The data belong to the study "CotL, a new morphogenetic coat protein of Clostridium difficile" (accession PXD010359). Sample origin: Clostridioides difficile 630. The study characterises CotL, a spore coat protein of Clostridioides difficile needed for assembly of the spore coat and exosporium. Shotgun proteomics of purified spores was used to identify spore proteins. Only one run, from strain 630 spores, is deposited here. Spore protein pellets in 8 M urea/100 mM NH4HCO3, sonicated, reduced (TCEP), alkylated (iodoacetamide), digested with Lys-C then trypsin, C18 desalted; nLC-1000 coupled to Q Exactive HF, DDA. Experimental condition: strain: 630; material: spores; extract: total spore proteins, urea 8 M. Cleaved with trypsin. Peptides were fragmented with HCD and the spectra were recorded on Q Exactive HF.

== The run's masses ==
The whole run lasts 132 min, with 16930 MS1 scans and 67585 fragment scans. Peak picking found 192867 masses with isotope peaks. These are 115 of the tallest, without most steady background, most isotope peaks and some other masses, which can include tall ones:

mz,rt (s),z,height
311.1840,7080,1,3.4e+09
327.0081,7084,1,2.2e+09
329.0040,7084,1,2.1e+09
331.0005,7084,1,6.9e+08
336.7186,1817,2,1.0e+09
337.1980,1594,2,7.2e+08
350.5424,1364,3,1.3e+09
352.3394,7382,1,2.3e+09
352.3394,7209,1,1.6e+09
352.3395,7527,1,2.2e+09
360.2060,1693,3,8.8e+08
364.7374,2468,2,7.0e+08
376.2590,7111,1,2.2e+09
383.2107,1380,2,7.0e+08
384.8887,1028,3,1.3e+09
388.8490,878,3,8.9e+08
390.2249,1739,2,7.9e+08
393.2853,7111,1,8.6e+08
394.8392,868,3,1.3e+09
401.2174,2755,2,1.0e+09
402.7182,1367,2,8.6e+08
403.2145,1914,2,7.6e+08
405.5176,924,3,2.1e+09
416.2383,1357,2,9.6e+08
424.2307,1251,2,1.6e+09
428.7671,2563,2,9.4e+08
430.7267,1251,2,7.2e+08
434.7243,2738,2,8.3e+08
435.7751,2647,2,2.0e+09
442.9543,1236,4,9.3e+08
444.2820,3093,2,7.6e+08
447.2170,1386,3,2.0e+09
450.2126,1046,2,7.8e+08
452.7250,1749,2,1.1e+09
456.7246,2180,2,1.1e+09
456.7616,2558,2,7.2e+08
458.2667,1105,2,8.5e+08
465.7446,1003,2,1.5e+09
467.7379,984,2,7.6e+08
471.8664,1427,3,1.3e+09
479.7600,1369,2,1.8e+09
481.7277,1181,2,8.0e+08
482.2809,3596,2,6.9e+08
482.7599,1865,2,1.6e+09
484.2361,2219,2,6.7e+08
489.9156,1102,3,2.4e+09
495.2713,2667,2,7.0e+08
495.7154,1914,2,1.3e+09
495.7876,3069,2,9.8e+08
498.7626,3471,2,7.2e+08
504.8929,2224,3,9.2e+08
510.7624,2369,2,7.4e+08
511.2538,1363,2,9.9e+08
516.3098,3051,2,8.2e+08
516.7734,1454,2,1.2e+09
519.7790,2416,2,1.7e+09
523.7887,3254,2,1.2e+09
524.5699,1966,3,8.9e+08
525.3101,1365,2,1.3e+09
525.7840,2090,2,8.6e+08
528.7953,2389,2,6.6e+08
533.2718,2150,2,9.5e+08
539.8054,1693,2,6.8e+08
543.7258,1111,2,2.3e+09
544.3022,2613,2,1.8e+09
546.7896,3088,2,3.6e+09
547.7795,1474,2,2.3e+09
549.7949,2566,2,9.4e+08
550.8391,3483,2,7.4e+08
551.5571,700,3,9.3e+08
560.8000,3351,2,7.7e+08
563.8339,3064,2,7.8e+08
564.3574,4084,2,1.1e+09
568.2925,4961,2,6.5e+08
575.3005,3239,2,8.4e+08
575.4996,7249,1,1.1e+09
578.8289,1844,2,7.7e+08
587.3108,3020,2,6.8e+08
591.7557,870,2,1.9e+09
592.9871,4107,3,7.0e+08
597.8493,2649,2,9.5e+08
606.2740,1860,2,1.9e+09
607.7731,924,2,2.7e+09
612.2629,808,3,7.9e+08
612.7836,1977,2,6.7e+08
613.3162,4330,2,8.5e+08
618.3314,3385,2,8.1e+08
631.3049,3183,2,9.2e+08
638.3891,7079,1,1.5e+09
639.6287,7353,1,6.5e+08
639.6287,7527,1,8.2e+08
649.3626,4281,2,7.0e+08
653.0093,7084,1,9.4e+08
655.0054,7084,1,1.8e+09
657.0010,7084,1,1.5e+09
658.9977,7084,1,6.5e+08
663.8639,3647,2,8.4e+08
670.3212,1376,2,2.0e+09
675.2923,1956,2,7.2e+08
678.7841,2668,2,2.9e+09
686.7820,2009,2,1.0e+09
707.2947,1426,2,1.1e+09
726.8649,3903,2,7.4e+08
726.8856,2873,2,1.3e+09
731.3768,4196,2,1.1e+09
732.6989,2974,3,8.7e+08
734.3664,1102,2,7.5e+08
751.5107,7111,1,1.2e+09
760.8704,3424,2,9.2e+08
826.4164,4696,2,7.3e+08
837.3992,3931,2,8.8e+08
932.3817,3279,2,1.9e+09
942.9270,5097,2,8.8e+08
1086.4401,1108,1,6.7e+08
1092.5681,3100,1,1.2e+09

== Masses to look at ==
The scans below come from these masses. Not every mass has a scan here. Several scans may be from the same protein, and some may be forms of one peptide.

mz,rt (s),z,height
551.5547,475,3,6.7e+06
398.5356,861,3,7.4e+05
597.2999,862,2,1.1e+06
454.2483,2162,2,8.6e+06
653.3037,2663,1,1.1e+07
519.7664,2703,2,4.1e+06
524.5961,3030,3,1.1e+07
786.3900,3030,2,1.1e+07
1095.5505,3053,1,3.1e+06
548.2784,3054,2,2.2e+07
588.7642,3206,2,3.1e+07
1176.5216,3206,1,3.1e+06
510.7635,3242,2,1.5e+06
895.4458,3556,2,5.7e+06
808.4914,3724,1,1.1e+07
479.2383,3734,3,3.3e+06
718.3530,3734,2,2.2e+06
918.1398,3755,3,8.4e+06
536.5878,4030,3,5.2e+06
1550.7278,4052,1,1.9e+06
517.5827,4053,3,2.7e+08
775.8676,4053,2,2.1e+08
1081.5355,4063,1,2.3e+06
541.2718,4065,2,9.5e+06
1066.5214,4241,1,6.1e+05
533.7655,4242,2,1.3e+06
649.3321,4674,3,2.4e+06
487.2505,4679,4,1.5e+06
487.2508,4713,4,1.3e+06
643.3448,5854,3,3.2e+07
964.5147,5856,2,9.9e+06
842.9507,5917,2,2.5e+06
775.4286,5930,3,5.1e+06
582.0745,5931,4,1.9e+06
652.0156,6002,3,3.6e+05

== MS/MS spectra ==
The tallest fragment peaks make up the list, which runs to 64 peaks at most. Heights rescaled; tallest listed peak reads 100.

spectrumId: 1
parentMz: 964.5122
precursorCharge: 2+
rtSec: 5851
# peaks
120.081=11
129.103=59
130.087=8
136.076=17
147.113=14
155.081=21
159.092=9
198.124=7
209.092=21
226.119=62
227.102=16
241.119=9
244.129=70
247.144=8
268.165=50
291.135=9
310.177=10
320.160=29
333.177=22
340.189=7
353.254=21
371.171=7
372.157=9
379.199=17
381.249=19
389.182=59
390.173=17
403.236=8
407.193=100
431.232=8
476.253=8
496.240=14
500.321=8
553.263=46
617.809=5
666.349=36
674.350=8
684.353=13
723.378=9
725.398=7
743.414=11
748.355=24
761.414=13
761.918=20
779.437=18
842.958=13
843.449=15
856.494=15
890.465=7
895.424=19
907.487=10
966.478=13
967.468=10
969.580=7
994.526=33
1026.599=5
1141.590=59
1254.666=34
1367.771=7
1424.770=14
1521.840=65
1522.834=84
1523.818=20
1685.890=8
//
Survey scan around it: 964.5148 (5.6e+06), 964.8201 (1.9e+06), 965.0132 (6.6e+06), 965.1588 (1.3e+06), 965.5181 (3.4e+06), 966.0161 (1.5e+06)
Potential peptides:
- DKYPGLIFSQILGYGEK (confidence 99%)
Protein: (R)-2-hydroxy-4-methylpentanoate CoA-transferase (hadA, Q5U921)
Explained peaks:
- 120.081: imm. F
- 129.103: y1-H2O
- 130.087: y1-NH3
- 136.076: imm. Y
- 147.113: y1
- 155.081: internal-PG
- 226.119: b2-H2O
- 227.102: b2-NH3
- 244.129: b2
- 268.165: internal-PGL
- 333.177: y3
- 379.199: a3
- 381.249: internal-PGLI
- 389.182: b3-H2O
- 390.173: b3-NH3
- 407.193: b3
- 431.232: internal-YPGL
- 476.253: internal-IFSQ
- 496.240: y4
- 553.263: y5
- 666.349: y6
- 674.350: b6
- 761.414: y14^2+
- 761.918: y14^2+ isotope
- 779.437: y7
- 842.958: y15^2+
- 890.465: y8-NH3
- 907.487: y8
- 994.526: y9
- 1141.590: y10
- 1254.666: y11
- 1367.771: y12
- 1424.770: y13
- 1521.840: y14
- 1522.834: y14 isotope

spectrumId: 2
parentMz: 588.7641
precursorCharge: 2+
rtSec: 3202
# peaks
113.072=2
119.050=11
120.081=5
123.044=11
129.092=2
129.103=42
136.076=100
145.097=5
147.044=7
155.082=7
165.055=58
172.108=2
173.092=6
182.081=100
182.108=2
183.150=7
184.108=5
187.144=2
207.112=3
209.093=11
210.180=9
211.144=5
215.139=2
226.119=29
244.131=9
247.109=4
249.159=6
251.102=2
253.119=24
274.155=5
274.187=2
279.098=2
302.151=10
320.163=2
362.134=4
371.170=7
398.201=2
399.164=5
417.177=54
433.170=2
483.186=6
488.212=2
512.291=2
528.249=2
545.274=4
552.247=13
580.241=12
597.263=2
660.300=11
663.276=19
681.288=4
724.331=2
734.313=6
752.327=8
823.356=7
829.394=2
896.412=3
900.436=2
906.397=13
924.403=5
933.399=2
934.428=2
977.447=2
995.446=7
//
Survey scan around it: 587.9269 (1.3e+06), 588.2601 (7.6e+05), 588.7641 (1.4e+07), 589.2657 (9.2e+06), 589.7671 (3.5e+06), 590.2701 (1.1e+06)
Potential peptides:
- DKPGFDYTAY (confidence 99%)
Protein: (R)-2-hydroxy-4-methylpentanoate CoA-transferase (hadA, Q5U921)
Explained peaks:
- 120.081: imm. F
- 136.076: imm. Y
- 145.097: internal-TA-CO
- 155.082: internal-PG
- 173.092: internal-TA
- 182.081: y1
- 226.119: b2-H2O
- 244.131: b2
- 251.102: internal-DY-CO
- 253.119: y2
- 279.098: internal-DY
- 302.151: internal-PGF
- 398.201: b4
- 417.177: internal-PGFD
- 483.186: internal-GFDY
- 528.249: b5-NH3
- 545.274: b5
- 580.241: internal-PGFDY
- 660.300: b6
- 681.288: internal-PGFDYT
- 823.356: b7
- 896.412: a8
- 906.397: b8-H2O
- 924.403: b8
- 933.399: y8
- 977.447: b9-H2O
- 995.446: b9

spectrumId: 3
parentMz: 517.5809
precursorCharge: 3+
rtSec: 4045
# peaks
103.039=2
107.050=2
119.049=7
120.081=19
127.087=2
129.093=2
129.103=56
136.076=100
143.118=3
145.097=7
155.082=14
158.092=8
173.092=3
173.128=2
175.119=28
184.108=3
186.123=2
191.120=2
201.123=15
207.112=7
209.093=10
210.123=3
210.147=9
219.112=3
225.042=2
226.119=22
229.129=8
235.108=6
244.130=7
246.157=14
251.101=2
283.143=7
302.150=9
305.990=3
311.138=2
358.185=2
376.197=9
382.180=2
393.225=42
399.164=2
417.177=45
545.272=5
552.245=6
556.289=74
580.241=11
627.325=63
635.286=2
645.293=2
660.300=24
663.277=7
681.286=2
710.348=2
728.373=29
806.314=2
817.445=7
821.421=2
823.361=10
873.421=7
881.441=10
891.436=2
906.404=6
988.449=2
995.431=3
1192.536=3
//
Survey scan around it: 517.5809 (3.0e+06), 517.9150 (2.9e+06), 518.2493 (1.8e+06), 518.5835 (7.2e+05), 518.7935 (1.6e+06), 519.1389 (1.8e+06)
Compared with scan 2, this peptide measures about 374.21 Da heavier. The peaks in common include scan 2's b2, b5, b6 and b7. Moved by the same mass: scan 2's y1 to 556.289 (y4 here), y2 to 627.325 (y5 here).
Potential peptides:
- DKPGFDYTAYFAR (confidence 98%)
Protein: (R)-2-hydroxy-4-methylpentanoate CoA-transferase (hadA, Q5U921)
Explained peaks:
- 120.081: imm. F
- 127.087: internal-PG-CO
- 136.076: imm. Y
- 145.097: internal-TA-CO
- 155.082: internal-PG
- 158.092: y1-NH3
- 173.092: internal-TA
- 175.119: y1
- 191.120: internal-FA-CO
- 207.112: internal-AY-CO
- 219.112: internal-FA
- 226.119: b2-H2O
- 229.129: y2-NH3
- 235.108: internal-AY
- 244.130: b2
- 246.157: y2
- 283.143: internal-YF-CO
- 302.150: internal-PGF
- 311.138: internal-YF
- 376.197: y3-NH3
- 382.180: internal-AYF
- 393.225: y3
- 417.177: internal-PGFD
- 545.272: b5
- 556.289: y4
- 580.241: internal-PGFDY
- 627.325: y5
- 660.300: b6
- 681.286: internal-PGFDYT
- 728.373: y6
- 823.361: b7
- 873.421: y7-H2O
- 891.436: y7
- 906.404: b8-H2O
- 988.449: y8-H2O
- 1192.536: y10-H2O

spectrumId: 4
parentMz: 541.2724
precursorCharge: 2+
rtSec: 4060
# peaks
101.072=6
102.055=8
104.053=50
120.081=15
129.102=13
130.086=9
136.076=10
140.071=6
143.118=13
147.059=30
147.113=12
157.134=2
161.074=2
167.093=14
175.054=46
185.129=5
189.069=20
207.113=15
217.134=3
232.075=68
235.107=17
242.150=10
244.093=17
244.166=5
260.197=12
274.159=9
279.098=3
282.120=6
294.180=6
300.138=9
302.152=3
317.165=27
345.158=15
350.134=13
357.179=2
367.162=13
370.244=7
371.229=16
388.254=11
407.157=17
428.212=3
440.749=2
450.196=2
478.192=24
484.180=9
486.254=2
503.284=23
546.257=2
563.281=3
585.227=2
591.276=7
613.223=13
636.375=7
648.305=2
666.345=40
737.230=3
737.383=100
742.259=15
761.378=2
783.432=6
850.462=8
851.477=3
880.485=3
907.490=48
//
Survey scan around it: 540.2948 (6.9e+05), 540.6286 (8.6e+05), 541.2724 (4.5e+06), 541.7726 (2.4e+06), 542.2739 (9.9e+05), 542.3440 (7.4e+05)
Potential peptides:
- [Carbamyl]-MGIAYDQIK (confidence 90%)
Protein: (R)-2-hydroxy-4-methylpentanoate CoA-transferase (hadA, Q5U921)
Explained peaks:
- 101.072: imm. Q
- 104.053: imm. M
- 129.102: y1-H2O
- 130.086: y1-NH3
- 136.076: imm. Y
- 147.059: a1
- 147.113: y1
- 157.134: internal-IA-CO
- 175.054: b1
- 185.129: internal-IA
- 207.113: internal-AY-CO
- 232.075: b2
- 235.107: internal-AY
- 242.150: internal-QI
- 244.093: internal-DQ
- 260.197: y2
- 279.098: internal-YD
- 317.165: a3
- 345.158: b3
- 350.134: internal-AYD
- 357.179: internal-DQI
- 370.244: y3-H2O
- 371.229: y3-NH3
- 388.254: y3
- 407.157: internal-YDQ
- 478.192: internal-AYDQ
- 486.254: y4-NH3
- 503.284: y4
- 666.345: y5
- 737.383: y6
- 850.462: y7
- 907.490: y8

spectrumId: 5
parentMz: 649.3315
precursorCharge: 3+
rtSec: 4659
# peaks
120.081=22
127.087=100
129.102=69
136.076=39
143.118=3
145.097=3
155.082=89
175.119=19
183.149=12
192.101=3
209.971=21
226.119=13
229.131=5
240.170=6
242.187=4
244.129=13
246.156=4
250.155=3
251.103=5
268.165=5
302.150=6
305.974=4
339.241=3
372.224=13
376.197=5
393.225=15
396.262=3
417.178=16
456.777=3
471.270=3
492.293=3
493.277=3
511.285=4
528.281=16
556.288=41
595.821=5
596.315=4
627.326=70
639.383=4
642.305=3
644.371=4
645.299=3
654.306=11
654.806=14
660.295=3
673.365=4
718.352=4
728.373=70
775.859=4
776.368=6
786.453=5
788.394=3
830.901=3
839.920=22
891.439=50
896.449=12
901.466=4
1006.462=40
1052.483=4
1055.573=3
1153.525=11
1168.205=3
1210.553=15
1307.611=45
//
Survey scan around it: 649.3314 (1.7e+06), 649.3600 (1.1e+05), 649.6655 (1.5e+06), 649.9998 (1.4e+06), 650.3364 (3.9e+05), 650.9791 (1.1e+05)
Relative to scan 3, the neutral mass is about 395.25 Da heavier. The peaks in common include scan 3's y1, y2, y3, y4, y5, y6 and y7. Moved by the same mass: scan 3's b2 to 639.383 (b6 here).
Potential peptides:
- GPLKDKPGFDYTAYFAR (confidence 99%)
Protein: (R)-2-hydroxy-4-methylpentanoate CoA-transferase (hadA, Q5U921)
Explained peaks:
- 120.081: imm. F
- 127.087: a2
- 136.076: imm. Y
- 155.082: b2
- 175.119: y1
- 229.131: y2-NH3
- 240.170: a3
- 242.187: internal-LK
- 244.129: internal-KD
- 246.156: y2
- 250.155: b3-H2O
- 268.165: b3
- 302.150: internal-PGF
- 339.241: internal-PLK
- 372.224: internal-KDK
- 376.197: y3-NH3
- 393.225: y3
- 396.262: b4
- 417.178: internal-PGFD
- 493.277: b5-H2O
- 511.285: b5
- 528.281: b10^2+
- 556.288: y4
- 627.326: y5
- 639.383: b6
- 645.299: y11-H2O^2+
- 654.306: y11^2+
- 654.806: y11^2+ isotope
- 718.352: y12^2+
- 728.373: y6
- 775.859: y13^2+
- 830.901: y14-H2O^2+
- 839.920: y14^2+
- 891.439: y7
- 896.449: y15^2+
- 1006.462: y8
- 1153.525: y9
- 1210.553: y10
- 1307.611: y11

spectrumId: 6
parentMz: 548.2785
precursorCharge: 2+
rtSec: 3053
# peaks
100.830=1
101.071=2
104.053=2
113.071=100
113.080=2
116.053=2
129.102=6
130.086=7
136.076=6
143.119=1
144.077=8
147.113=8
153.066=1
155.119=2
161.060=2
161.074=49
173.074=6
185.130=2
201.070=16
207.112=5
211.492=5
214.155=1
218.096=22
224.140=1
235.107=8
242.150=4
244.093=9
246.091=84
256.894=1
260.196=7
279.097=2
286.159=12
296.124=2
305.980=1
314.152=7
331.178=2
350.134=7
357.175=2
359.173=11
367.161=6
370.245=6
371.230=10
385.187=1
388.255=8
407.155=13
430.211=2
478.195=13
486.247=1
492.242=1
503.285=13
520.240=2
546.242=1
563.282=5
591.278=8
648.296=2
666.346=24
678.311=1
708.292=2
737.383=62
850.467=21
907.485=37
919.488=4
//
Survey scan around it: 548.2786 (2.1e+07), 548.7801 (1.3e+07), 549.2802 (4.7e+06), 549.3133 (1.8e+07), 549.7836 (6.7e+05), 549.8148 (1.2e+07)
Against scan 4, this peptide measures about 14.01 Da heavier. The peaks in common include that scan's y1, y2, y3, y4, y5, y6, y7 and y8. Shifted by that mass: that scan's b2 to 246.091, b3 to 359.173.
Potential peptides:
- [Carbamidomethyl]-MGIAYDQIK (confidence 85%)
Protein: (R)-2-hydroxy-4-methylpentanoate CoA-transferase (hadA, Q5U921)
Explained peaks:
- 101.071: imm. Q
- 104.053: imm. M
- 129.102: y1-H2O
- 130.086: y1-NH3
- 136.076: imm. Y
- 147.113: y1
- 161.074: a1
- 185.130: internal-IA
- 207.112: internal-AY-CO
- 214.155: internal-QI-CO
- 218.096: a2
- 235.107: internal-AY
- 242.150: internal-QI
- 244.093: internal-DQ
- 246.091: b2
- 260.196: y2
- 279.097: internal-YD
- 331.178: a3
- 350.134: internal-AYD
- 357.175: internal-DQI
- 359.173: b3
- 370.245: y3-H2O
- 371.230: y3-NH3
- 388.255: y3
- 407.155: internal-YDQ
- 430.211: b4
- 478.195: internal-AYDQ
- 503.285: y4
- 520.240: internal-YDQI
- 666.346: y5
- 737.383: y6
- 850.467: y7
- 907.485: y8

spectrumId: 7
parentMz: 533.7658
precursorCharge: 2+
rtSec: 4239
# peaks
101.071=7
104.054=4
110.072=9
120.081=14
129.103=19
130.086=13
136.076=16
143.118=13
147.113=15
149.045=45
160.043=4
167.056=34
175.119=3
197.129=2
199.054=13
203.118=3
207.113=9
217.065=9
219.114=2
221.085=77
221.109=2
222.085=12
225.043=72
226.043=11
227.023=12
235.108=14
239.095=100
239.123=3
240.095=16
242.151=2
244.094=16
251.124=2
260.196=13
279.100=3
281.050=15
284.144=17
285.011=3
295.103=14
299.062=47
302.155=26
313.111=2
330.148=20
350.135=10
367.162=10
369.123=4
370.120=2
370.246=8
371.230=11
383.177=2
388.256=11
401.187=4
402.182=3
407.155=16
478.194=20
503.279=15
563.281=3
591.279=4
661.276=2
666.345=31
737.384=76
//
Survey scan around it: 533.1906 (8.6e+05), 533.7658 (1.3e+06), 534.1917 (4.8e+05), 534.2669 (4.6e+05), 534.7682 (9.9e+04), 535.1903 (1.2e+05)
Compared with scan 6, the neutral mass is about 29.03 Da lighter. Recurring here: that scan's y1, y2, y3, y4, y5 and y6. Shifted by that mass: that scan's b2 to 217.065, b3 to 330.148, b4 to 401.187.
Potential peptides:
- [Formyl]-MGIAYDQIK (confidence 85%)
Protein: (R)-2-hydroxy-4-methylpentanoate CoA-transferase (hadA, Q5U921)
Explained peaks:
- 101.071: imm. Q
- 104.054: imm. M
- 129.103: y1-H2O
- 130.086: y1-NH3
- 136.076: imm. Y
- 147.113: y1
- 160.043: b1
- 199.054: b2-H2O
- 217.065: b2
- 242.151: internal-GIA
- 260.196: y2
- 302.155: a3
- 330.148: b3
- 350.135: internal-AYD
- 370.246: y3-H2O
- 371.230: y3-NH3
- 383.177: b4-H2O
- 388.256: y3
- 401.187: b4
- 407.155: internal-YDQ
- 478.194: internal-AYDQ
- 503.279: y4
- 666.345: y5
- 737.384: y6

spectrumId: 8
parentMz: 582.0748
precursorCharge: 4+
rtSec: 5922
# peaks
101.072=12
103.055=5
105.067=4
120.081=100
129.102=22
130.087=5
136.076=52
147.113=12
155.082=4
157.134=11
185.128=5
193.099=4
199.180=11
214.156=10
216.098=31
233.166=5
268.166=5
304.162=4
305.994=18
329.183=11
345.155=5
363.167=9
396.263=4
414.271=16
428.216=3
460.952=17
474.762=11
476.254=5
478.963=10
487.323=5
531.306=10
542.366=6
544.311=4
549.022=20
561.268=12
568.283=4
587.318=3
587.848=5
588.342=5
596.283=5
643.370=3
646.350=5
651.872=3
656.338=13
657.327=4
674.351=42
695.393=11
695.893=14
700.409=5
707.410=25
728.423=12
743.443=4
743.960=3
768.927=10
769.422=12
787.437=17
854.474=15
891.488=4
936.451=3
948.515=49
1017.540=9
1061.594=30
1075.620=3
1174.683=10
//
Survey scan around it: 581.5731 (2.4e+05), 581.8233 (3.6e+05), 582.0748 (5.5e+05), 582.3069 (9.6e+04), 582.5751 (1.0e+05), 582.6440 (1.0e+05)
Potential peptides:
- DKYPGLIFSQILGYGEKGPLK picked at isotope +2 (confidence 99%)
Protein: (R)-2-hydroxy-4-methylpentanoate CoA-transferase (hadA, Q5U921)
Explained peaks:
- 101.072: imm. Q
- 120.081: imm. F
- 129.102: y1-H2O
- 130.087: y1-NH3
- 136.076: imm. Y
- 147.113: y1
- 155.082: internal-PG
- 216.098: internal-SQ
- 268.166: internal-PGL
- 329.183: internal-SQI
- 345.155: internal-FSQ-H2O
- 363.167: internal-FSQ
- 396.263: y4-H2O
- 414.271: y4
- 474.762: y9^2+
- 476.254: internal-IFSQ
- 531.306: y10^2+
- 542.366: y5
- 561.268: b5
- 587.848: y11^2+
- 588.342: y16^3+
- 643.370: y12-NH3^2+
- 651.872: y12^2+
- 656.338: b18^3+
- 657.327: b6-NH3
- 674.351: b6
- 695.393: y13^2+
- 695.893: y13^2+ isotope
- 728.423: y7
- 768.927: y14^2+
- 769.422: b7-H2O
- 787.437: b7
- 891.488: y8
- 948.515: y9
- 1061.594: y10
- 1174.683: y11

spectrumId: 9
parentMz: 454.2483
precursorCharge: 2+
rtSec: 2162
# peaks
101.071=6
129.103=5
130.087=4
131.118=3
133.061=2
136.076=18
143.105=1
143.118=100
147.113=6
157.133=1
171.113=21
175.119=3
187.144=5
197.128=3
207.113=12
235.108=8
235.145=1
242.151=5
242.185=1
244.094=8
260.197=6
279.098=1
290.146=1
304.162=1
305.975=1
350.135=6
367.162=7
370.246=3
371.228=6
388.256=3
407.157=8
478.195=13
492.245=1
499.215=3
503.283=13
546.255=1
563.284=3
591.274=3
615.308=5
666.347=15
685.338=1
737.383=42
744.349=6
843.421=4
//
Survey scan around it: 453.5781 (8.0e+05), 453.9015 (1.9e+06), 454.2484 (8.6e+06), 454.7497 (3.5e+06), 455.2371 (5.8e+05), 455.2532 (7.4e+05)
Against scan 6, the neutral mass is about 188.06 Da lighter. Shared peaks include that scan's y1, y2, y3, y4, y5 and y6. Shifted by that mass: that scan's b3 to 171.113 (b2 here), b4 to 242.151 (b3 here).
Potential peptides:
- GIAYDQIK (confidence 99%)
Protein: (R)-2-hydroxy-4-methylpentanoate CoA-transferase (hadA, Q5U921)
Explained peaks:
- 101.071: imm. Q
- 129.103: y1-H2O
- 130.087: y1-NH3
- 136.076: imm. Y
- 143.118: a2
- 147.113: y1
- 171.113: b2
- 207.113: internal-AY-CO
- 235.108: internal-AY
- 242.151: b3
- 242.185: y2-H2O
- 244.094: internal-DQ
- 260.197: y2
- 279.098: internal-YD
- 350.135: internal-AYD
- 370.246: y3-H2O
- 371.228: y3-NH3
- 388.256: y3
- 407.157: internal-YDQ
- 478.195: internal-AYDQ
- 503.283: y4
- 666.347: y5
- 737.383: y6

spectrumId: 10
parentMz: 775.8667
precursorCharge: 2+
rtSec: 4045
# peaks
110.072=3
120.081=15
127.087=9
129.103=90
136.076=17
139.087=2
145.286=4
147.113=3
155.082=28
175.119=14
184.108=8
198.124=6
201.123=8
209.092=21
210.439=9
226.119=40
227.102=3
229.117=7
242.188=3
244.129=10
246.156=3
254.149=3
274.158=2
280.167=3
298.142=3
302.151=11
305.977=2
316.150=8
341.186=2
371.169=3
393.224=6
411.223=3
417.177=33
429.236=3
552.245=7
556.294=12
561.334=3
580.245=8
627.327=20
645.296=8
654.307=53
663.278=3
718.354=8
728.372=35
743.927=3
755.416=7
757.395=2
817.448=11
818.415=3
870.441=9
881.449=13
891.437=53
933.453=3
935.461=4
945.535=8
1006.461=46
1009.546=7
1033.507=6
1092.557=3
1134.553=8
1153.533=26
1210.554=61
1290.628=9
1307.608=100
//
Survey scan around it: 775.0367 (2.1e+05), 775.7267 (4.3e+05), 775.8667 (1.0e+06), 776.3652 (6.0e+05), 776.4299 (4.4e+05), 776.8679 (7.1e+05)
The same neutral mass as scan 3, in a different charge state and at about the same time. Shared peaks include scan 3's b2, y1, y2, y3, y4, y5, y6 and y7.
Potential peptides:
- DKPGFDYTAYFAR (confidence 99%)
Protein: (R)-2-hydroxy-4-methylpentanoate CoA-transferase (hadA, Q5U921)
Explained peaks:
- 120.081: imm. F
- 127.087: internal-PG-CO
- 136.076: imm. Y
- 155.082: internal-PG
- 175.119: y1
- 226.119: b2-H2O
- 227.102: b2-NH3
- 244.129: b2
- 246.156: y2
- 302.151: internal-PGF
- 341.186: b3
- 393.224: y3
- 417.177: internal-PGFD
- 556.294: y4
- 580.245: internal-PGFDY
- 627.327: y5
- 645.296: y11-H2O^2+
- 654.307: y11^2+
- 718.354: y12^2+
- 728.372: y6
- 891.437: y7
- 1006.461: y8
- 1153.533: y9
- 1210.554: y10
- 1307.608: y11
Likely co-fragmented peptide: VESLIKPIEM[Oxidation]FTK, 2+, precursor 775.93. Ions: y1 147.113, b2 229.117, b3 316.150, b4 429.236, y7 881.449, y8 1009.546

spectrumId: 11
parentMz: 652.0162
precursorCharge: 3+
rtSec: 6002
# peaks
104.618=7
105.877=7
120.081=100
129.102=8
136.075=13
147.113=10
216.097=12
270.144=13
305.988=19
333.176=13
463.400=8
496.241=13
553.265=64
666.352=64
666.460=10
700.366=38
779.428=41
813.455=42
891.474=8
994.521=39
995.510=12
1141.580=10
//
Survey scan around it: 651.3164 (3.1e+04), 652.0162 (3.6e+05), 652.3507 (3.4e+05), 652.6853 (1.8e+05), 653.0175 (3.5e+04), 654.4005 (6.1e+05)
Compared with scan 1, this peptide measures about 26.02 Da heavier. The peaks in common include scan 1's y1, y3, y4, y5, y6, y7, y9 and y10. Shifted by that mass: that scan's b2 to 270.144, b6 to 700.366.
Potential peptides:
- [Delta:H(2)C(2)]-DKYPGLIFSQILGYGEK (confidence 80%)
Protein: (R)-2-hydroxy-4-methylpentanoate CoA-transferase (hadA, Q5U921), if the peptide is right
Explained peaks:
- 120.081: imm. F
- 129.102: y1-H2O
- 136.075: imm. Y
- 147.113: y1
- 216.097: internal-SQ
- 270.144: b2
- 333.176: y3
- 496.241: y4
- 553.265: y5
- 666.352: y6
- 700.366: b6
- 779.428: y7
- 813.455: b7
- 994.521: y9
- 1141.580: y10

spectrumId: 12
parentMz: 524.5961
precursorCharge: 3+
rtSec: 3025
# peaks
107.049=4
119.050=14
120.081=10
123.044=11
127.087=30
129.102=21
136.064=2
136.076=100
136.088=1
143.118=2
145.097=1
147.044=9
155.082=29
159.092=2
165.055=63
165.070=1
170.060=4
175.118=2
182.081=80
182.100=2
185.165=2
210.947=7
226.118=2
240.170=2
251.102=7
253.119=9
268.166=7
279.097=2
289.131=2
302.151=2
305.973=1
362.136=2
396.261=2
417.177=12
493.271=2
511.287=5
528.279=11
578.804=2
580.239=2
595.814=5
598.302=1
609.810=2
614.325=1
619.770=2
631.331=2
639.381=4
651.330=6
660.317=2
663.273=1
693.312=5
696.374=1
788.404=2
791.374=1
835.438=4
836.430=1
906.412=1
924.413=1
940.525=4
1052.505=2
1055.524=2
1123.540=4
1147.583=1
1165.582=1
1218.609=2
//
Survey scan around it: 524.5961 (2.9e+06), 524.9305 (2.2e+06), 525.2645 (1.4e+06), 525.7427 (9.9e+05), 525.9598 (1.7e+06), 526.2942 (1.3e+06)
Compared with scan 5, this peptide measures about 374.21 Da lighter. Shared peaks include scan 5's b2, b3, b4, b5, b6 and b10^2+. Shifted by that mass: scan 5's y4 to 182.081 (y1 here), y5 to 253.119 (y2 here).
Potential peptides:
- GPLKDKPGFDYTAY (confidence 99%)
Protein: (R)-2-hydroxy-4-methylpentanoate CoA-transferase (hadA, Q5U921)
Explained peaks:
- 120.081: imm. F
- 127.087: a2
- 136.076: imm. Y
- 155.082: b2
- 182.081: y1
- 240.170: a3
- 251.102: internal-DY-CO
- 253.119: y2
- 268.166: b3
- 279.097: internal-DY
- 302.151: internal-PGF
- 396.261: b4
- 417.177: internal-PGFD
- 511.287: b5
- 528.279: b10^2+
- 580.239: internal-PGFDY
- 609.810: b11^2+
- 639.381: b6
- 651.330: b12-H2O^2+
- 940.525: b9
- 1218.609: b11

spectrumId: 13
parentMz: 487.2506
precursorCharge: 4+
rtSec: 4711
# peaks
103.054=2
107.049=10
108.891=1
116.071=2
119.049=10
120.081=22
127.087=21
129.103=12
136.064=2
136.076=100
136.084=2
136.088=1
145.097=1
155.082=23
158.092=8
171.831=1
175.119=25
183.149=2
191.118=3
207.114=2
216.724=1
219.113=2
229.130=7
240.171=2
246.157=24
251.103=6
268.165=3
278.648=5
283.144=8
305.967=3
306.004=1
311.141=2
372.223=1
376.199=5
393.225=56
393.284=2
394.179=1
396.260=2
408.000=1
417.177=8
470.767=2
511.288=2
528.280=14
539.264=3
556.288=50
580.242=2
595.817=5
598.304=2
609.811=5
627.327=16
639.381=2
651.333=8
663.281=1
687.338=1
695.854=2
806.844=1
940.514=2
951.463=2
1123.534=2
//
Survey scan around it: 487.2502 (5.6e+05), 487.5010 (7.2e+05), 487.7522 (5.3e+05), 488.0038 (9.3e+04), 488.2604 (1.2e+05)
Same neutral mass as scan 5, in a different charge state. Recurring here: that scan's b5, b6, b10^2+, y1, y2, y3, y4 and y5.
Potential peptides:
- GPLKDKPGFDYTAYFAR (confidence 99%)
Protein: (R)-2-hydroxy-4-methylpentanoate CoA-transferase (hadA, Q5U921)
Explained peaks:
- 120.081: imm. F
- 127.087: a2
- 136.076: imm. Y
- 155.082: b2
- 158.092: y1-NH3
- 175.119: y1
- 191.118: internal-FA-CO
- 219.113: internal-FA
- 229.130: y2-NH3
- 240.171: a3
- 246.157: y2
- 268.165: b3
- 278.648: y4^2+
- 283.144: internal-YF-CO
- 311.141: internal-YF
- 372.223: internal-KDK
- 376.199: y3-NH3
- 393.225: y3
- 396.260: b4
- 417.177: internal-PGFD
- 470.767: b9^2+
- 511.288: b5
- 528.280: b10^2+
- 539.264: y4-NH3
- 556.288: y4
- 580.242: internal-PGFDY
- 609.811: b11^2+
- 627.327: y5
- 639.381: b6
- 651.333: b12-H2O^2+
- 687.338: b13-NH3^2+
- 695.854: b13^2+

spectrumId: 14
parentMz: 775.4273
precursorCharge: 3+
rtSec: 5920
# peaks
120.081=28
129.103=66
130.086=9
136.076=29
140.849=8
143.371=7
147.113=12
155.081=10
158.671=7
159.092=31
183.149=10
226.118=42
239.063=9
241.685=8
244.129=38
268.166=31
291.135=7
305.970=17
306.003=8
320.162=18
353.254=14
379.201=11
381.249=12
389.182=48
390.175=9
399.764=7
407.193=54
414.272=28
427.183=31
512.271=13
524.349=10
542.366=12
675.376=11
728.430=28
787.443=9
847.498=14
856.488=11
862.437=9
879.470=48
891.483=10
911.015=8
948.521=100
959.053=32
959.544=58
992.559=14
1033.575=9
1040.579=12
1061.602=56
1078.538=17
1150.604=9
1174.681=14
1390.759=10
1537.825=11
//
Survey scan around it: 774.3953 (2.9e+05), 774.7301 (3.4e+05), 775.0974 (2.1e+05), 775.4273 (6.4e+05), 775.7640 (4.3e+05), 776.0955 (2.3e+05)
Potential peptides:
- DKYPGLIFSQILGYGEKGPLK picked at isotope +1 (confidence 85%)
- DKYPGLIFSQ[Deamidated]ILGYGEKGPLK (confidence 10%)
The extra dalton could be deamidation or an isotope peak.
Protein: (R)-2-hydroxy-4-methylpentanoate CoA-transferase (hadA, Q5U921)
Explained peaks (best match):
- 120.081: imm. F
- 129.103: y1-H2O
- 130.086: y1-NH3
- 136.076: imm. Y
- 147.113: y1
- 155.081: internal-PG
- 226.118: b2-H2O
- 244.129: b2
- 268.166: internal-PGL
- 379.201: a3
- 381.249: internal-PGLI
- 389.182: b3-H2O
- 407.193: b3
- 414.272: y4
- 542.366: y5
- 728.430: y7
- 787.443: b7
- 948.521: y9
- 959.053: y18^2+
- 1040.579: y19^2+
- 1061.602: y10
- 1174.681: y11

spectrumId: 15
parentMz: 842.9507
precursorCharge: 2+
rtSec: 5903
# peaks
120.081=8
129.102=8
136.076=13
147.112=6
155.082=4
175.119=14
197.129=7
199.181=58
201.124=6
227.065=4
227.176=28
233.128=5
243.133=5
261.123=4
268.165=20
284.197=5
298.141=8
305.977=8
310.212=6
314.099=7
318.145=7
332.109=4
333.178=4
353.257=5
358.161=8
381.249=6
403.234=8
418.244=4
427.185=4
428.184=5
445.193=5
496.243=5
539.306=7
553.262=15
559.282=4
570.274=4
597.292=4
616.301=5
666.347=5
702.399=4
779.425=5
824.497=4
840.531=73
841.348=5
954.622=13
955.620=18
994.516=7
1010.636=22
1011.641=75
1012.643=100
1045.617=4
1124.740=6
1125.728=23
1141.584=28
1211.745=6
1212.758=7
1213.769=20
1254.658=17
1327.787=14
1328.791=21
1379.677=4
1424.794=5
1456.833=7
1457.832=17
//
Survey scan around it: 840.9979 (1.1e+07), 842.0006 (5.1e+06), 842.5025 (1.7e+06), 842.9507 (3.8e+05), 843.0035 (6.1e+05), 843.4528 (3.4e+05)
Compared with scan 1, this peptide measures about 243.12 Da lighter. Recurring here: scan 1's y4, y5, y6, y7, y9, y10, y11 and y13.
Potential peptides:
- YPGLIFSQILGYGEK (confidence 99%)
Protein: (R)-2-hydroxy-4-methylpentanoate CoA-transferase (hadA, Q5U921)
Explained peaks:
- 120.081: imm. F
- 129.102: y1-H2O
- 136.076: imm. Y
- 147.112: y1
- 233.128: a2
- 261.123: b2
- 318.145: b3
- 333.178: y3
- 496.243: y4
- 553.262: y5
- 666.347: y6
- 779.425: y7
- 994.516: y9
- 1141.584: y10
- 1254.658: y11
- 1424.794: y13

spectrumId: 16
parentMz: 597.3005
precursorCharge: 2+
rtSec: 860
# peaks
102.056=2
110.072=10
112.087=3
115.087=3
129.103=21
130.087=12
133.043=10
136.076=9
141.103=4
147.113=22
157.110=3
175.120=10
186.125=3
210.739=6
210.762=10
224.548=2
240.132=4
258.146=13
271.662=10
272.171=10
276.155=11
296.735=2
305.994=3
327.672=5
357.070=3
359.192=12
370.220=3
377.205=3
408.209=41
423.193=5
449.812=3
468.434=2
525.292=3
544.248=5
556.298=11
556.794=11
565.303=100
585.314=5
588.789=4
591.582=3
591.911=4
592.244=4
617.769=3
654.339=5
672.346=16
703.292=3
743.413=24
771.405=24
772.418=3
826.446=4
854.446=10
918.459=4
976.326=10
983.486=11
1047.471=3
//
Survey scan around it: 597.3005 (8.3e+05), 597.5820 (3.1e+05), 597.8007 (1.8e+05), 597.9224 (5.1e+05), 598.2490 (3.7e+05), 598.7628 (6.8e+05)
Potential peptides:
- RGGVSQSVM[Oxidation]EK (confidence 99%)
Protein: (R)-2-hydroxy-4-methylpentanoate CoA-transferase (hadA, Q5U921)
Explained peaks:
- 102.056: imm. E
- 112.087: imm. R-NH3
- 129.103: y1-H2O
- 130.087: y1-NH3
- 147.113: y1
- 258.146: y2-H2O
- 276.155: y2
- 327.672: b7-H2O^2+
- 359.192: y3-CH4SO
- 370.220: b4
- 377.205: b8-H2O^2+
- 423.193: y3
- 565.303: parent-CH4SO^2+
- 585.314: b6
- 588.789: parent-NH3^2+
- 654.339: b7-H2O
- 672.346: b7
- 743.413: a8
- 771.405: b8
- 854.446: b9-CH4SO
- 918.459: b9
- 983.486: b10-CH4SO
- 1047.471: b10

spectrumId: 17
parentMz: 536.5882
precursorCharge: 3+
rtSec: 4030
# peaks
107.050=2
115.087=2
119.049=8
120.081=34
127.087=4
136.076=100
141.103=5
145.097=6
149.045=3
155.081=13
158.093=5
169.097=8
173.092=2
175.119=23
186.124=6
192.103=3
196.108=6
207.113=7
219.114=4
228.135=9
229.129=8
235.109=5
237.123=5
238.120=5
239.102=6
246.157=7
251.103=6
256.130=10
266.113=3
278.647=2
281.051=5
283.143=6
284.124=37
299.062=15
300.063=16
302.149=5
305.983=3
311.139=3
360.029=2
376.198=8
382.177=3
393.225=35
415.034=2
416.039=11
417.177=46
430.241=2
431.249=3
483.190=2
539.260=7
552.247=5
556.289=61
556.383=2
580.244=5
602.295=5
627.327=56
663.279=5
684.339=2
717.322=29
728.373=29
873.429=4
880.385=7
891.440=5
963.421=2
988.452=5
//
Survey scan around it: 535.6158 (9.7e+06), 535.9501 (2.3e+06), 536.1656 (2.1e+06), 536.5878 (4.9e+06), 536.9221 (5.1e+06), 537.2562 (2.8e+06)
Potential peptides:
- [Carbamidomethyl]-DKPGFDYTAYFAR (confidence 50%)
- DK[Carbamidomethyl]PGFDYTAYFAR (confidence 20%)
The fragments leave the site open.
Protein: (R)-2-hydroxy-4-methylpentanoate CoA-transferase (hadA, Q5U921), if the peptide is right
Explained peaks (best match):
- 120.081: imm. F
- 127.087: internal-PG-CO
- 136.076: imm. Y
- 145.097: internal-TA-CO
- 155.081: internal-PG
- 158.093: y1-NH3
- 173.092: internal-TA
- 175.119: y1
- 207.113: internal-AY-CO
- 219.114: b4-H2O^2+
- 229.129: y2-NH3
- 235.109: internal-AY
- 246.157: y2
- 278.647: y4^2+
- 283.143: b2-H2O
- 284.124: b2-NH3
- 302.149: internal-PGF
- 311.139: internal-YF
- 376.198: y3-NH3
- 382.177: internal-AYF
- 393.225: y3
- 417.177: internal-PGFD
- 483.190: internal-GFDY
- 539.260: y4-NH3
- 556.289: y4
- 580.244: internal-PGFDY
- 602.295: b5
- 627.327: y5
- 717.322: b6
- 728.373: y6
- 873.429: y7-H2O
- 880.385: b7
- 891.440: y7
- 963.421: b8-H2O
- 988.452: y8-H2O

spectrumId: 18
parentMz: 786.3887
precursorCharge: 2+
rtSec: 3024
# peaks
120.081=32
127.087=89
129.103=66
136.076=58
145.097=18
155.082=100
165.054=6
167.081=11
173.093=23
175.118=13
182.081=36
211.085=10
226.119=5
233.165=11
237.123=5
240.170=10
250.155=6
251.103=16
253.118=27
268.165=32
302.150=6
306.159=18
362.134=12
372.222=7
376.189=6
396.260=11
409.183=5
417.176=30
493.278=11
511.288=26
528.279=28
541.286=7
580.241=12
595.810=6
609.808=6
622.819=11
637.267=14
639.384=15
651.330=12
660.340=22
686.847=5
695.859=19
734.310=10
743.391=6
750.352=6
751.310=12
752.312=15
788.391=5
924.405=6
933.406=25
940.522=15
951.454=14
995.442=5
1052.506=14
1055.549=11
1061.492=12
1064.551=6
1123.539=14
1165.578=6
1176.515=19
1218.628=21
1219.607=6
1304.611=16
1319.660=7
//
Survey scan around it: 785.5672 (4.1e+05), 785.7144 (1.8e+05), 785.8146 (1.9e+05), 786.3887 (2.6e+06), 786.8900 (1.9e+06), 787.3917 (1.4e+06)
Same neutral mass as scan 12, at another charge and at about the same time. Shared peaks include scan 12's b5, b6, b9, b10^2+, b11, b11^2+, y1 and y2.
Potential peptides:
- GPLKDKPGFDYTAY (confidence 99%)
Protein: (R)-2-hydroxy-4-methylpentanoate CoA-transferase (hadA, Q5U921)
Explained peaks:
- 120.081: imm. F
- 127.087: a2
- 136.076: imm. Y
- 145.097: internal-TA-CO
- 155.082: b2
- 173.093: internal-TA
- 182.081: y1
- 240.170: a3
- 250.155: b3-H2O
- 253.118: y2
- 268.165: b3
- 302.150: internal-PGF
- 372.222: internal-KDK
- 396.260: b4
- 417.176: internal-PGFD
- 493.278: b5-H2O
- 511.288: b5
- 528.279: b10^2+
- 580.241: internal-PGFDY
- 609.808: b11^2+
- 639.384: b6
- 651.330: b12-H2O^2+
- 660.340: b12^2+
- 686.847: b13-H2O^2+
- 695.859: b13^2+
- 933.406: y8
- 940.522: b9
- 1055.549: b10
- 1061.492: y9
- 1176.515: y10
- 1218.628: b11
- 1304.611: y11
- 1319.660: b12

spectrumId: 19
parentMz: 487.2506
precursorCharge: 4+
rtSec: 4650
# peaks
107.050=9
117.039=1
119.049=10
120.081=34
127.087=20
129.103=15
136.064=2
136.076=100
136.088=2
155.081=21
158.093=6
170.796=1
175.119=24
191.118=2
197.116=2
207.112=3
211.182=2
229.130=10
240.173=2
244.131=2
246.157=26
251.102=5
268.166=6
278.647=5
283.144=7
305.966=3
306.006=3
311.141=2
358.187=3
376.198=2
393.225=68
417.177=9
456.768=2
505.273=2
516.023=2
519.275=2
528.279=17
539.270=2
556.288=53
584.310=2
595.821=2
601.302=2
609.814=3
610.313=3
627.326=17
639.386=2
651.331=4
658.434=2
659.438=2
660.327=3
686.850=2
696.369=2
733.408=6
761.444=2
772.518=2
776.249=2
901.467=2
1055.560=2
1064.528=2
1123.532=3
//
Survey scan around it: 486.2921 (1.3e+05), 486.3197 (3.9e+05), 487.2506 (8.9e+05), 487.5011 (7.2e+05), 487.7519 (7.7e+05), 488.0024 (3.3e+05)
Same precursor as scan 13. Recurring here: scan 13's b10^2+, b11^2+, y1, y2, y3, y4, y4^2+ and y5.
Potential peptides:
- GPLKDKPGFDYTAYFAR (confidence 99%)
Protein: (R)-2-hydroxy-4-methylpentanoate CoA-transferase (hadA, Q5U921)
Explained peaks:
- 120.081: imm. F
- 127.087: a2
- 136.076: imm. Y
- 155.081: b2
- 158.093: y1-NH3
- 175.119: y1
- 197.116: y3^2+
- 229.130: y2-NH3
- 240.173: a3
- 244.131: internal-KD
- 246.157: y2
- 268.166: b3
- 278.647: y4^2+
- 283.144: internal-YF-CO
- 311.141: internal-YF
- 376.198: y3-NH3
- 393.225: y3
- 417.177: internal-PGFD
- 519.275: b10-H2O^2+
- 528.279: b10^2+
- 556.288: y4
- 601.302: b11-NH3^2+
- 609.814: b11^2+
- 610.313: b11^2+ isotope
- 627.326: y5
- 639.386: b6
- 651.331: b12-H2O^2+
- 686.850: b13-H2O^2+
- 1055.560: b10

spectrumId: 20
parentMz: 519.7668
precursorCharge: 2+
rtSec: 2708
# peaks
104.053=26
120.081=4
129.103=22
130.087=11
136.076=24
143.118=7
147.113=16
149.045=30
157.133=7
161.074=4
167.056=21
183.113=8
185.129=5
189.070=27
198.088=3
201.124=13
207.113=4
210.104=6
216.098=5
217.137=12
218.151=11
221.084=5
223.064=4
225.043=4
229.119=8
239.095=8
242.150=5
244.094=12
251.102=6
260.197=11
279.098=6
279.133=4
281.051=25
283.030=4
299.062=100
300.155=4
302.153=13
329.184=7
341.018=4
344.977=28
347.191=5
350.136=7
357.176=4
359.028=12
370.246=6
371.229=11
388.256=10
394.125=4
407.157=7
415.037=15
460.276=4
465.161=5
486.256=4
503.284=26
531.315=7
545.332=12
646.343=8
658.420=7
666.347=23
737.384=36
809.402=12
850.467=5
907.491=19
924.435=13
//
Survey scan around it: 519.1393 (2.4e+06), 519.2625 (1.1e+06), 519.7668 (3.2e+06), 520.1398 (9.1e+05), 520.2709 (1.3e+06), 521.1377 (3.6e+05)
Relative to scan 6, this peptide measures about 57.02 Da lighter. Shared peaks include scan 6's y1, y2, y3, y4, y5, y6, y7 and y8. Shifted by that mass: that scan's b2 to 189.070, b3 to 302.153.
Potential peptides:
- MGIAYDQIK (confidence 99%)
Protein: (R)-2-hydroxy-4-methylpentanoate CoA-transferase (hadA, Q5U921)
Explained peaks:
- 104.053: imm. M
- 129.103: y1-H2O
- 130.087: y1-NH3
- 136.076: imm. Y
- 147.113: y1
- 161.074: a2
- 189.070: b2
- 242.150: internal-GIA
- 260.197: y2
- 302.153: b3
- 350.136: internal-AYD
- 357.176: internal-DQI
- 370.246: y3-H2O
- 371.229: y3-NH3
- 388.256: y3
- 407.157: internal-YDQ
- 486.256: y4-NH3
- 503.284: y4
- 666.347: y5
- 737.384: y6
- 850.467: y7
- 907.491: y8

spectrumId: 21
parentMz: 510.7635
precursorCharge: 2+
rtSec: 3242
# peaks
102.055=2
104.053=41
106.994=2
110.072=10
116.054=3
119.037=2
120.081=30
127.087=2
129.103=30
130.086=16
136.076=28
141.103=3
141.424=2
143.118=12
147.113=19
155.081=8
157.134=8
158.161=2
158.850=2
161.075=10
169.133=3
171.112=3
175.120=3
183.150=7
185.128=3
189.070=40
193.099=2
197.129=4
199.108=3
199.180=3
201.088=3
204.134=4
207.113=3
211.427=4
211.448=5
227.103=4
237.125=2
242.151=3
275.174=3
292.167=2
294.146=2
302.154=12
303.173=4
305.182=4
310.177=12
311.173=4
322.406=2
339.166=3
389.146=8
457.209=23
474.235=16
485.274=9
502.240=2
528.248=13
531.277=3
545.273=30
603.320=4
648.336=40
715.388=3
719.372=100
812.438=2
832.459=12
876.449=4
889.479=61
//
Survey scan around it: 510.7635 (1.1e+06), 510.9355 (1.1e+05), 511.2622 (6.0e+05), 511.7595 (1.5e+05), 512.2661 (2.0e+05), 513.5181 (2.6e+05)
Compared with scan 20, this peptide measures about 18.01 Da lighter. The peaks in common include scan 20's b2, b3 and y1. Moved by the same mass: scan 20's y4 to 485.274, y5 to 648.336, y6 to 719.372, y7 to 832.459, y8 to 889.479.
Potential peptides:
- MGIAYD[Dehydrated]QIK (confidence 85%)
Protein: (R)-2-hydroxy-4-methylpentanoate CoA-transferase (hadA, Q5U921)
Explained peaks:
- 104.053: imm. M
- 129.103: y1-H2O
- 130.086: y1-NH3
- 136.076: imm. Y
- 143.118: internal-GI-CO
- 147.113: y1
- 157.134: internal-IA-CO
- 161.075: a2
- 171.112: internal-GI
- 185.128: internal-IA
- 189.070: b2
- 242.151: internal-QI
- 302.154: b3
- 339.166: internal-D[Dehydrated]QI
- 389.146: internal-YD[Dehydrated]Q
- 485.274: y4
- 648.336: y5
- 719.372: y6
- 832.459: y7
- 889.479: y8

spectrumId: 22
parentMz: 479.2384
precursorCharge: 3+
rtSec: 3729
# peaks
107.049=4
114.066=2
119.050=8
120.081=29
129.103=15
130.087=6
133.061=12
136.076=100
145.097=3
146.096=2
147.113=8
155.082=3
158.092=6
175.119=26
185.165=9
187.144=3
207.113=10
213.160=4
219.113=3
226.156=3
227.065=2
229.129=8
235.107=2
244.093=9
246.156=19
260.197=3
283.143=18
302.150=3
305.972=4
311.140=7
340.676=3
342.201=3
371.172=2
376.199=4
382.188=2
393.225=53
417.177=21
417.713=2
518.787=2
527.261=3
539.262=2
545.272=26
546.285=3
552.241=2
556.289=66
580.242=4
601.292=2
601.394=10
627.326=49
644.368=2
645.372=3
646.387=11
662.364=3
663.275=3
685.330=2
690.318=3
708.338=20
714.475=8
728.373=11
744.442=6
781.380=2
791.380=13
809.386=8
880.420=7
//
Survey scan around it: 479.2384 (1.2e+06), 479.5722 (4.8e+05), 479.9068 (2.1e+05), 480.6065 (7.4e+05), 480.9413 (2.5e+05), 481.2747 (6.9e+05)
Compared with scan 10, this peptide measures about 115.03 Da lighter. Recurring here: that scan's y1, y2, y3, y4, y5 and y6. Shifted by that mass: scan 10's b3 to 226.156 (b2 here).
Potential peptides:
- KPGFDYTAYFAR (confidence 99%)
Protein: (R)-2-hydroxy-4-methylpentanoate CoA-transferase (hadA, Q5U921)
Explained peaks:
- 120.081: imm. F
- 136.076: imm. Y
- 155.082: internal-PG
- 158.092: y1-NH3
- 175.119: y1
- 207.113: b4-NH3^2+
- 219.113: internal-FA
- 226.156: b2
- 229.129: y2-NH3
- 235.107: internal-AY
- 246.156: y2
- 283.143: internal-YF-CO
- 302.150: internal-PGF
- 311.140: internal-YF
- 376.199: y3-NH3
- 393.225: y3
- 417.177: internal-PGFD
- 527.261: b5-H2O
- 539.262: y4-NH3
- 545.272: b5
- 556.289: y4
- 580.242: internal-PGFDY
- 627.326: y5
- 708.338: b6
- 728.373: y6
- 791.380: b7-H2O
- 809.386: b7
- 880.420: b8

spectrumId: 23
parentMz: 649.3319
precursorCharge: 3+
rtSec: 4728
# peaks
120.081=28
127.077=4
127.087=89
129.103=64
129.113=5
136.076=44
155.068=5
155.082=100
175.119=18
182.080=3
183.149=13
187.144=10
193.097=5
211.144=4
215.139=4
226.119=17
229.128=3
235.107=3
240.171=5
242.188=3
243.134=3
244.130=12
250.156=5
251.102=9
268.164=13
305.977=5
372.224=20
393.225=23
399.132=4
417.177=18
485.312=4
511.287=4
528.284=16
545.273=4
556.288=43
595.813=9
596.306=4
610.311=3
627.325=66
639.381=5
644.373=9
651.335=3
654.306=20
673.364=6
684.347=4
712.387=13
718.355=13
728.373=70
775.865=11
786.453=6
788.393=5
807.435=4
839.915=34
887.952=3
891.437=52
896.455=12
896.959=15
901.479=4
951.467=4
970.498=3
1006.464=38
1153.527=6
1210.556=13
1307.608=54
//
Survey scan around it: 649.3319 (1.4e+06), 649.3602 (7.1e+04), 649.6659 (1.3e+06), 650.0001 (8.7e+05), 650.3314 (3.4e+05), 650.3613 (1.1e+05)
The same neutral mass as scan 13, in a different charge state and at about the same time. Recurring here: that scan's b3, b5, b6, b10^2+, y1, y3, y4 and y5.
Potential peptides:
- GPLKDKPGFDYTAYFAR (confidence 99%)
Protein: (R)-2-hydroxy-4-methylpentanoate CoA-transferase (hadA, Q5U921)
Explained peaks:
- 120.081: imm. F
- 127.087: a2
- 129.113: imm. R
- 136.076: imm. Y
- 155.082: b2
- 175.119: y1
- 183.149: internal-PL-CO
- 211.144: internal-PL
- 229.128: y2-NH3
- 235.107: internal-AY
- 240.171: a3
- 242.188: internal-LK
- 244.130: internal-KD
- 250.156: b3-H2O
- 268.164: b3
- 372.224: internal-KDK
- 393.225: y3
- 417.177: internal-PGFD
- 485.312: internal-LKDK
- 511.287: b5
- 528.284: b10^2+
- 556.288: y4
- 627.325: y5
- 639.381: b6
- 651.335: b12-H2O^2+
- 654.306: y11^2+
- 718.355: y12^2+
- 728.373: y6
- 775.865: y13^2+
- 839.915: y14^2+
- 887.952: y15-NH3^2+
- 891.437: y7
- 896.455: y15^2+
- 896.959: y15^2+ isotope
- 1006.464: y8
- 1153.527: y9
- 1210.556: y10
- 1307.608: y11

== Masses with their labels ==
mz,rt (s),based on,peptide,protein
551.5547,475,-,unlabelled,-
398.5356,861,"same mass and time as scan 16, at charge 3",RGGVSQSVM[Oxidation]EK,hadA
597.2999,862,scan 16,RGGVSQSVM[Oxidation]EK,hadA
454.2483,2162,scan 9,GIAYDQIK,hadA
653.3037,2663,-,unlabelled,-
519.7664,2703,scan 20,MGIAYDQIK,hadA
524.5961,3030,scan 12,GPLKDKPGFDYTAY,hadA
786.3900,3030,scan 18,GPLKDKPGFDYTAY,hadA
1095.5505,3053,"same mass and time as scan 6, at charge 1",[Carbamidomethyl]-MGIAYDQIK,hadA
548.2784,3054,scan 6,[Carbamidomethyl]-MGIAYDQIK,hadA
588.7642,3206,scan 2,DKPGFDYTAY,hadA
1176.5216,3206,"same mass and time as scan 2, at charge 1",DKPGFDYTAY,hadA
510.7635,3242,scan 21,MGIAYD[Dehydrated]QIK,hadA
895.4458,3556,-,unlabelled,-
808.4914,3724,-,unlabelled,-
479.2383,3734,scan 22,KPGFDYTAYFAR,hadA
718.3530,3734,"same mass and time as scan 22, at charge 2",KPGFDYTAYFAR,hadA
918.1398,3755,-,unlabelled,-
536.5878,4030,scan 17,[Carbamidomethyl]-DKPGFDYTAYFAR (only a guess),"hadA, if the peptide is right"
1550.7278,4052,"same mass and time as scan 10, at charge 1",DKPGFDYTAYFAR,hadA
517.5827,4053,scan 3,DKPGFDYTAYFAR,hadA
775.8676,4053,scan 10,DKPGFDYTAYFAR,hadA
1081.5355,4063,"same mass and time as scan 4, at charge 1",[Carbamyl]-MGIAYDQIK,hadA
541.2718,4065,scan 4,[Carbamyl]-MGIAYDQIK,hadA
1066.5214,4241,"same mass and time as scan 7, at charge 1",[Formyl]-MGIAYDQIK,hadA
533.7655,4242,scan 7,[Formyl]-MGIAYDQIK,hadA
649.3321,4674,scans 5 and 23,GPLKDKPGFDYTAYFAR,hadA
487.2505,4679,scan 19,GPLKDKPGFDYTAYFAR,hadA
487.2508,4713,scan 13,GPLKDKPGFDYTAYFAR,hadA
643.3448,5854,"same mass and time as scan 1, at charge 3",DKYPGLIFSQILGYGEK,hadA
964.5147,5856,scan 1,DKYPGLIFSQILGYGEK,hadA
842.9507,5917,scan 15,YPGLIFSQILGYGEK,hadA
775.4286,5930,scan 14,DKYPGLIFSQILGYGEKGPLK picked at isotope +1,hadA
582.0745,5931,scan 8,DKYPGLIFSQILGYGEKGPLK picked at isotope +2,hadA
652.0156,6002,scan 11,[Delta:H(2)C(2)]-DKYPGLIFSQILGYGEK (uncertain),"hadA, if the peptide is right"

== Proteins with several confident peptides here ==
- Scans 1, 2, 3, 4, 5, 6, 7, 8, 9, 10, 12, 13, 14, 15, 16, 18, 19, 20, 21, 22 and 23: 11 peptides of (R)-2-hydroxy-4-methylpentanoate CoA-transferase (hadA, Q5U921). These scans cover residues 106-158 of its 399 residues. Scans 11 and 17 may belong here too.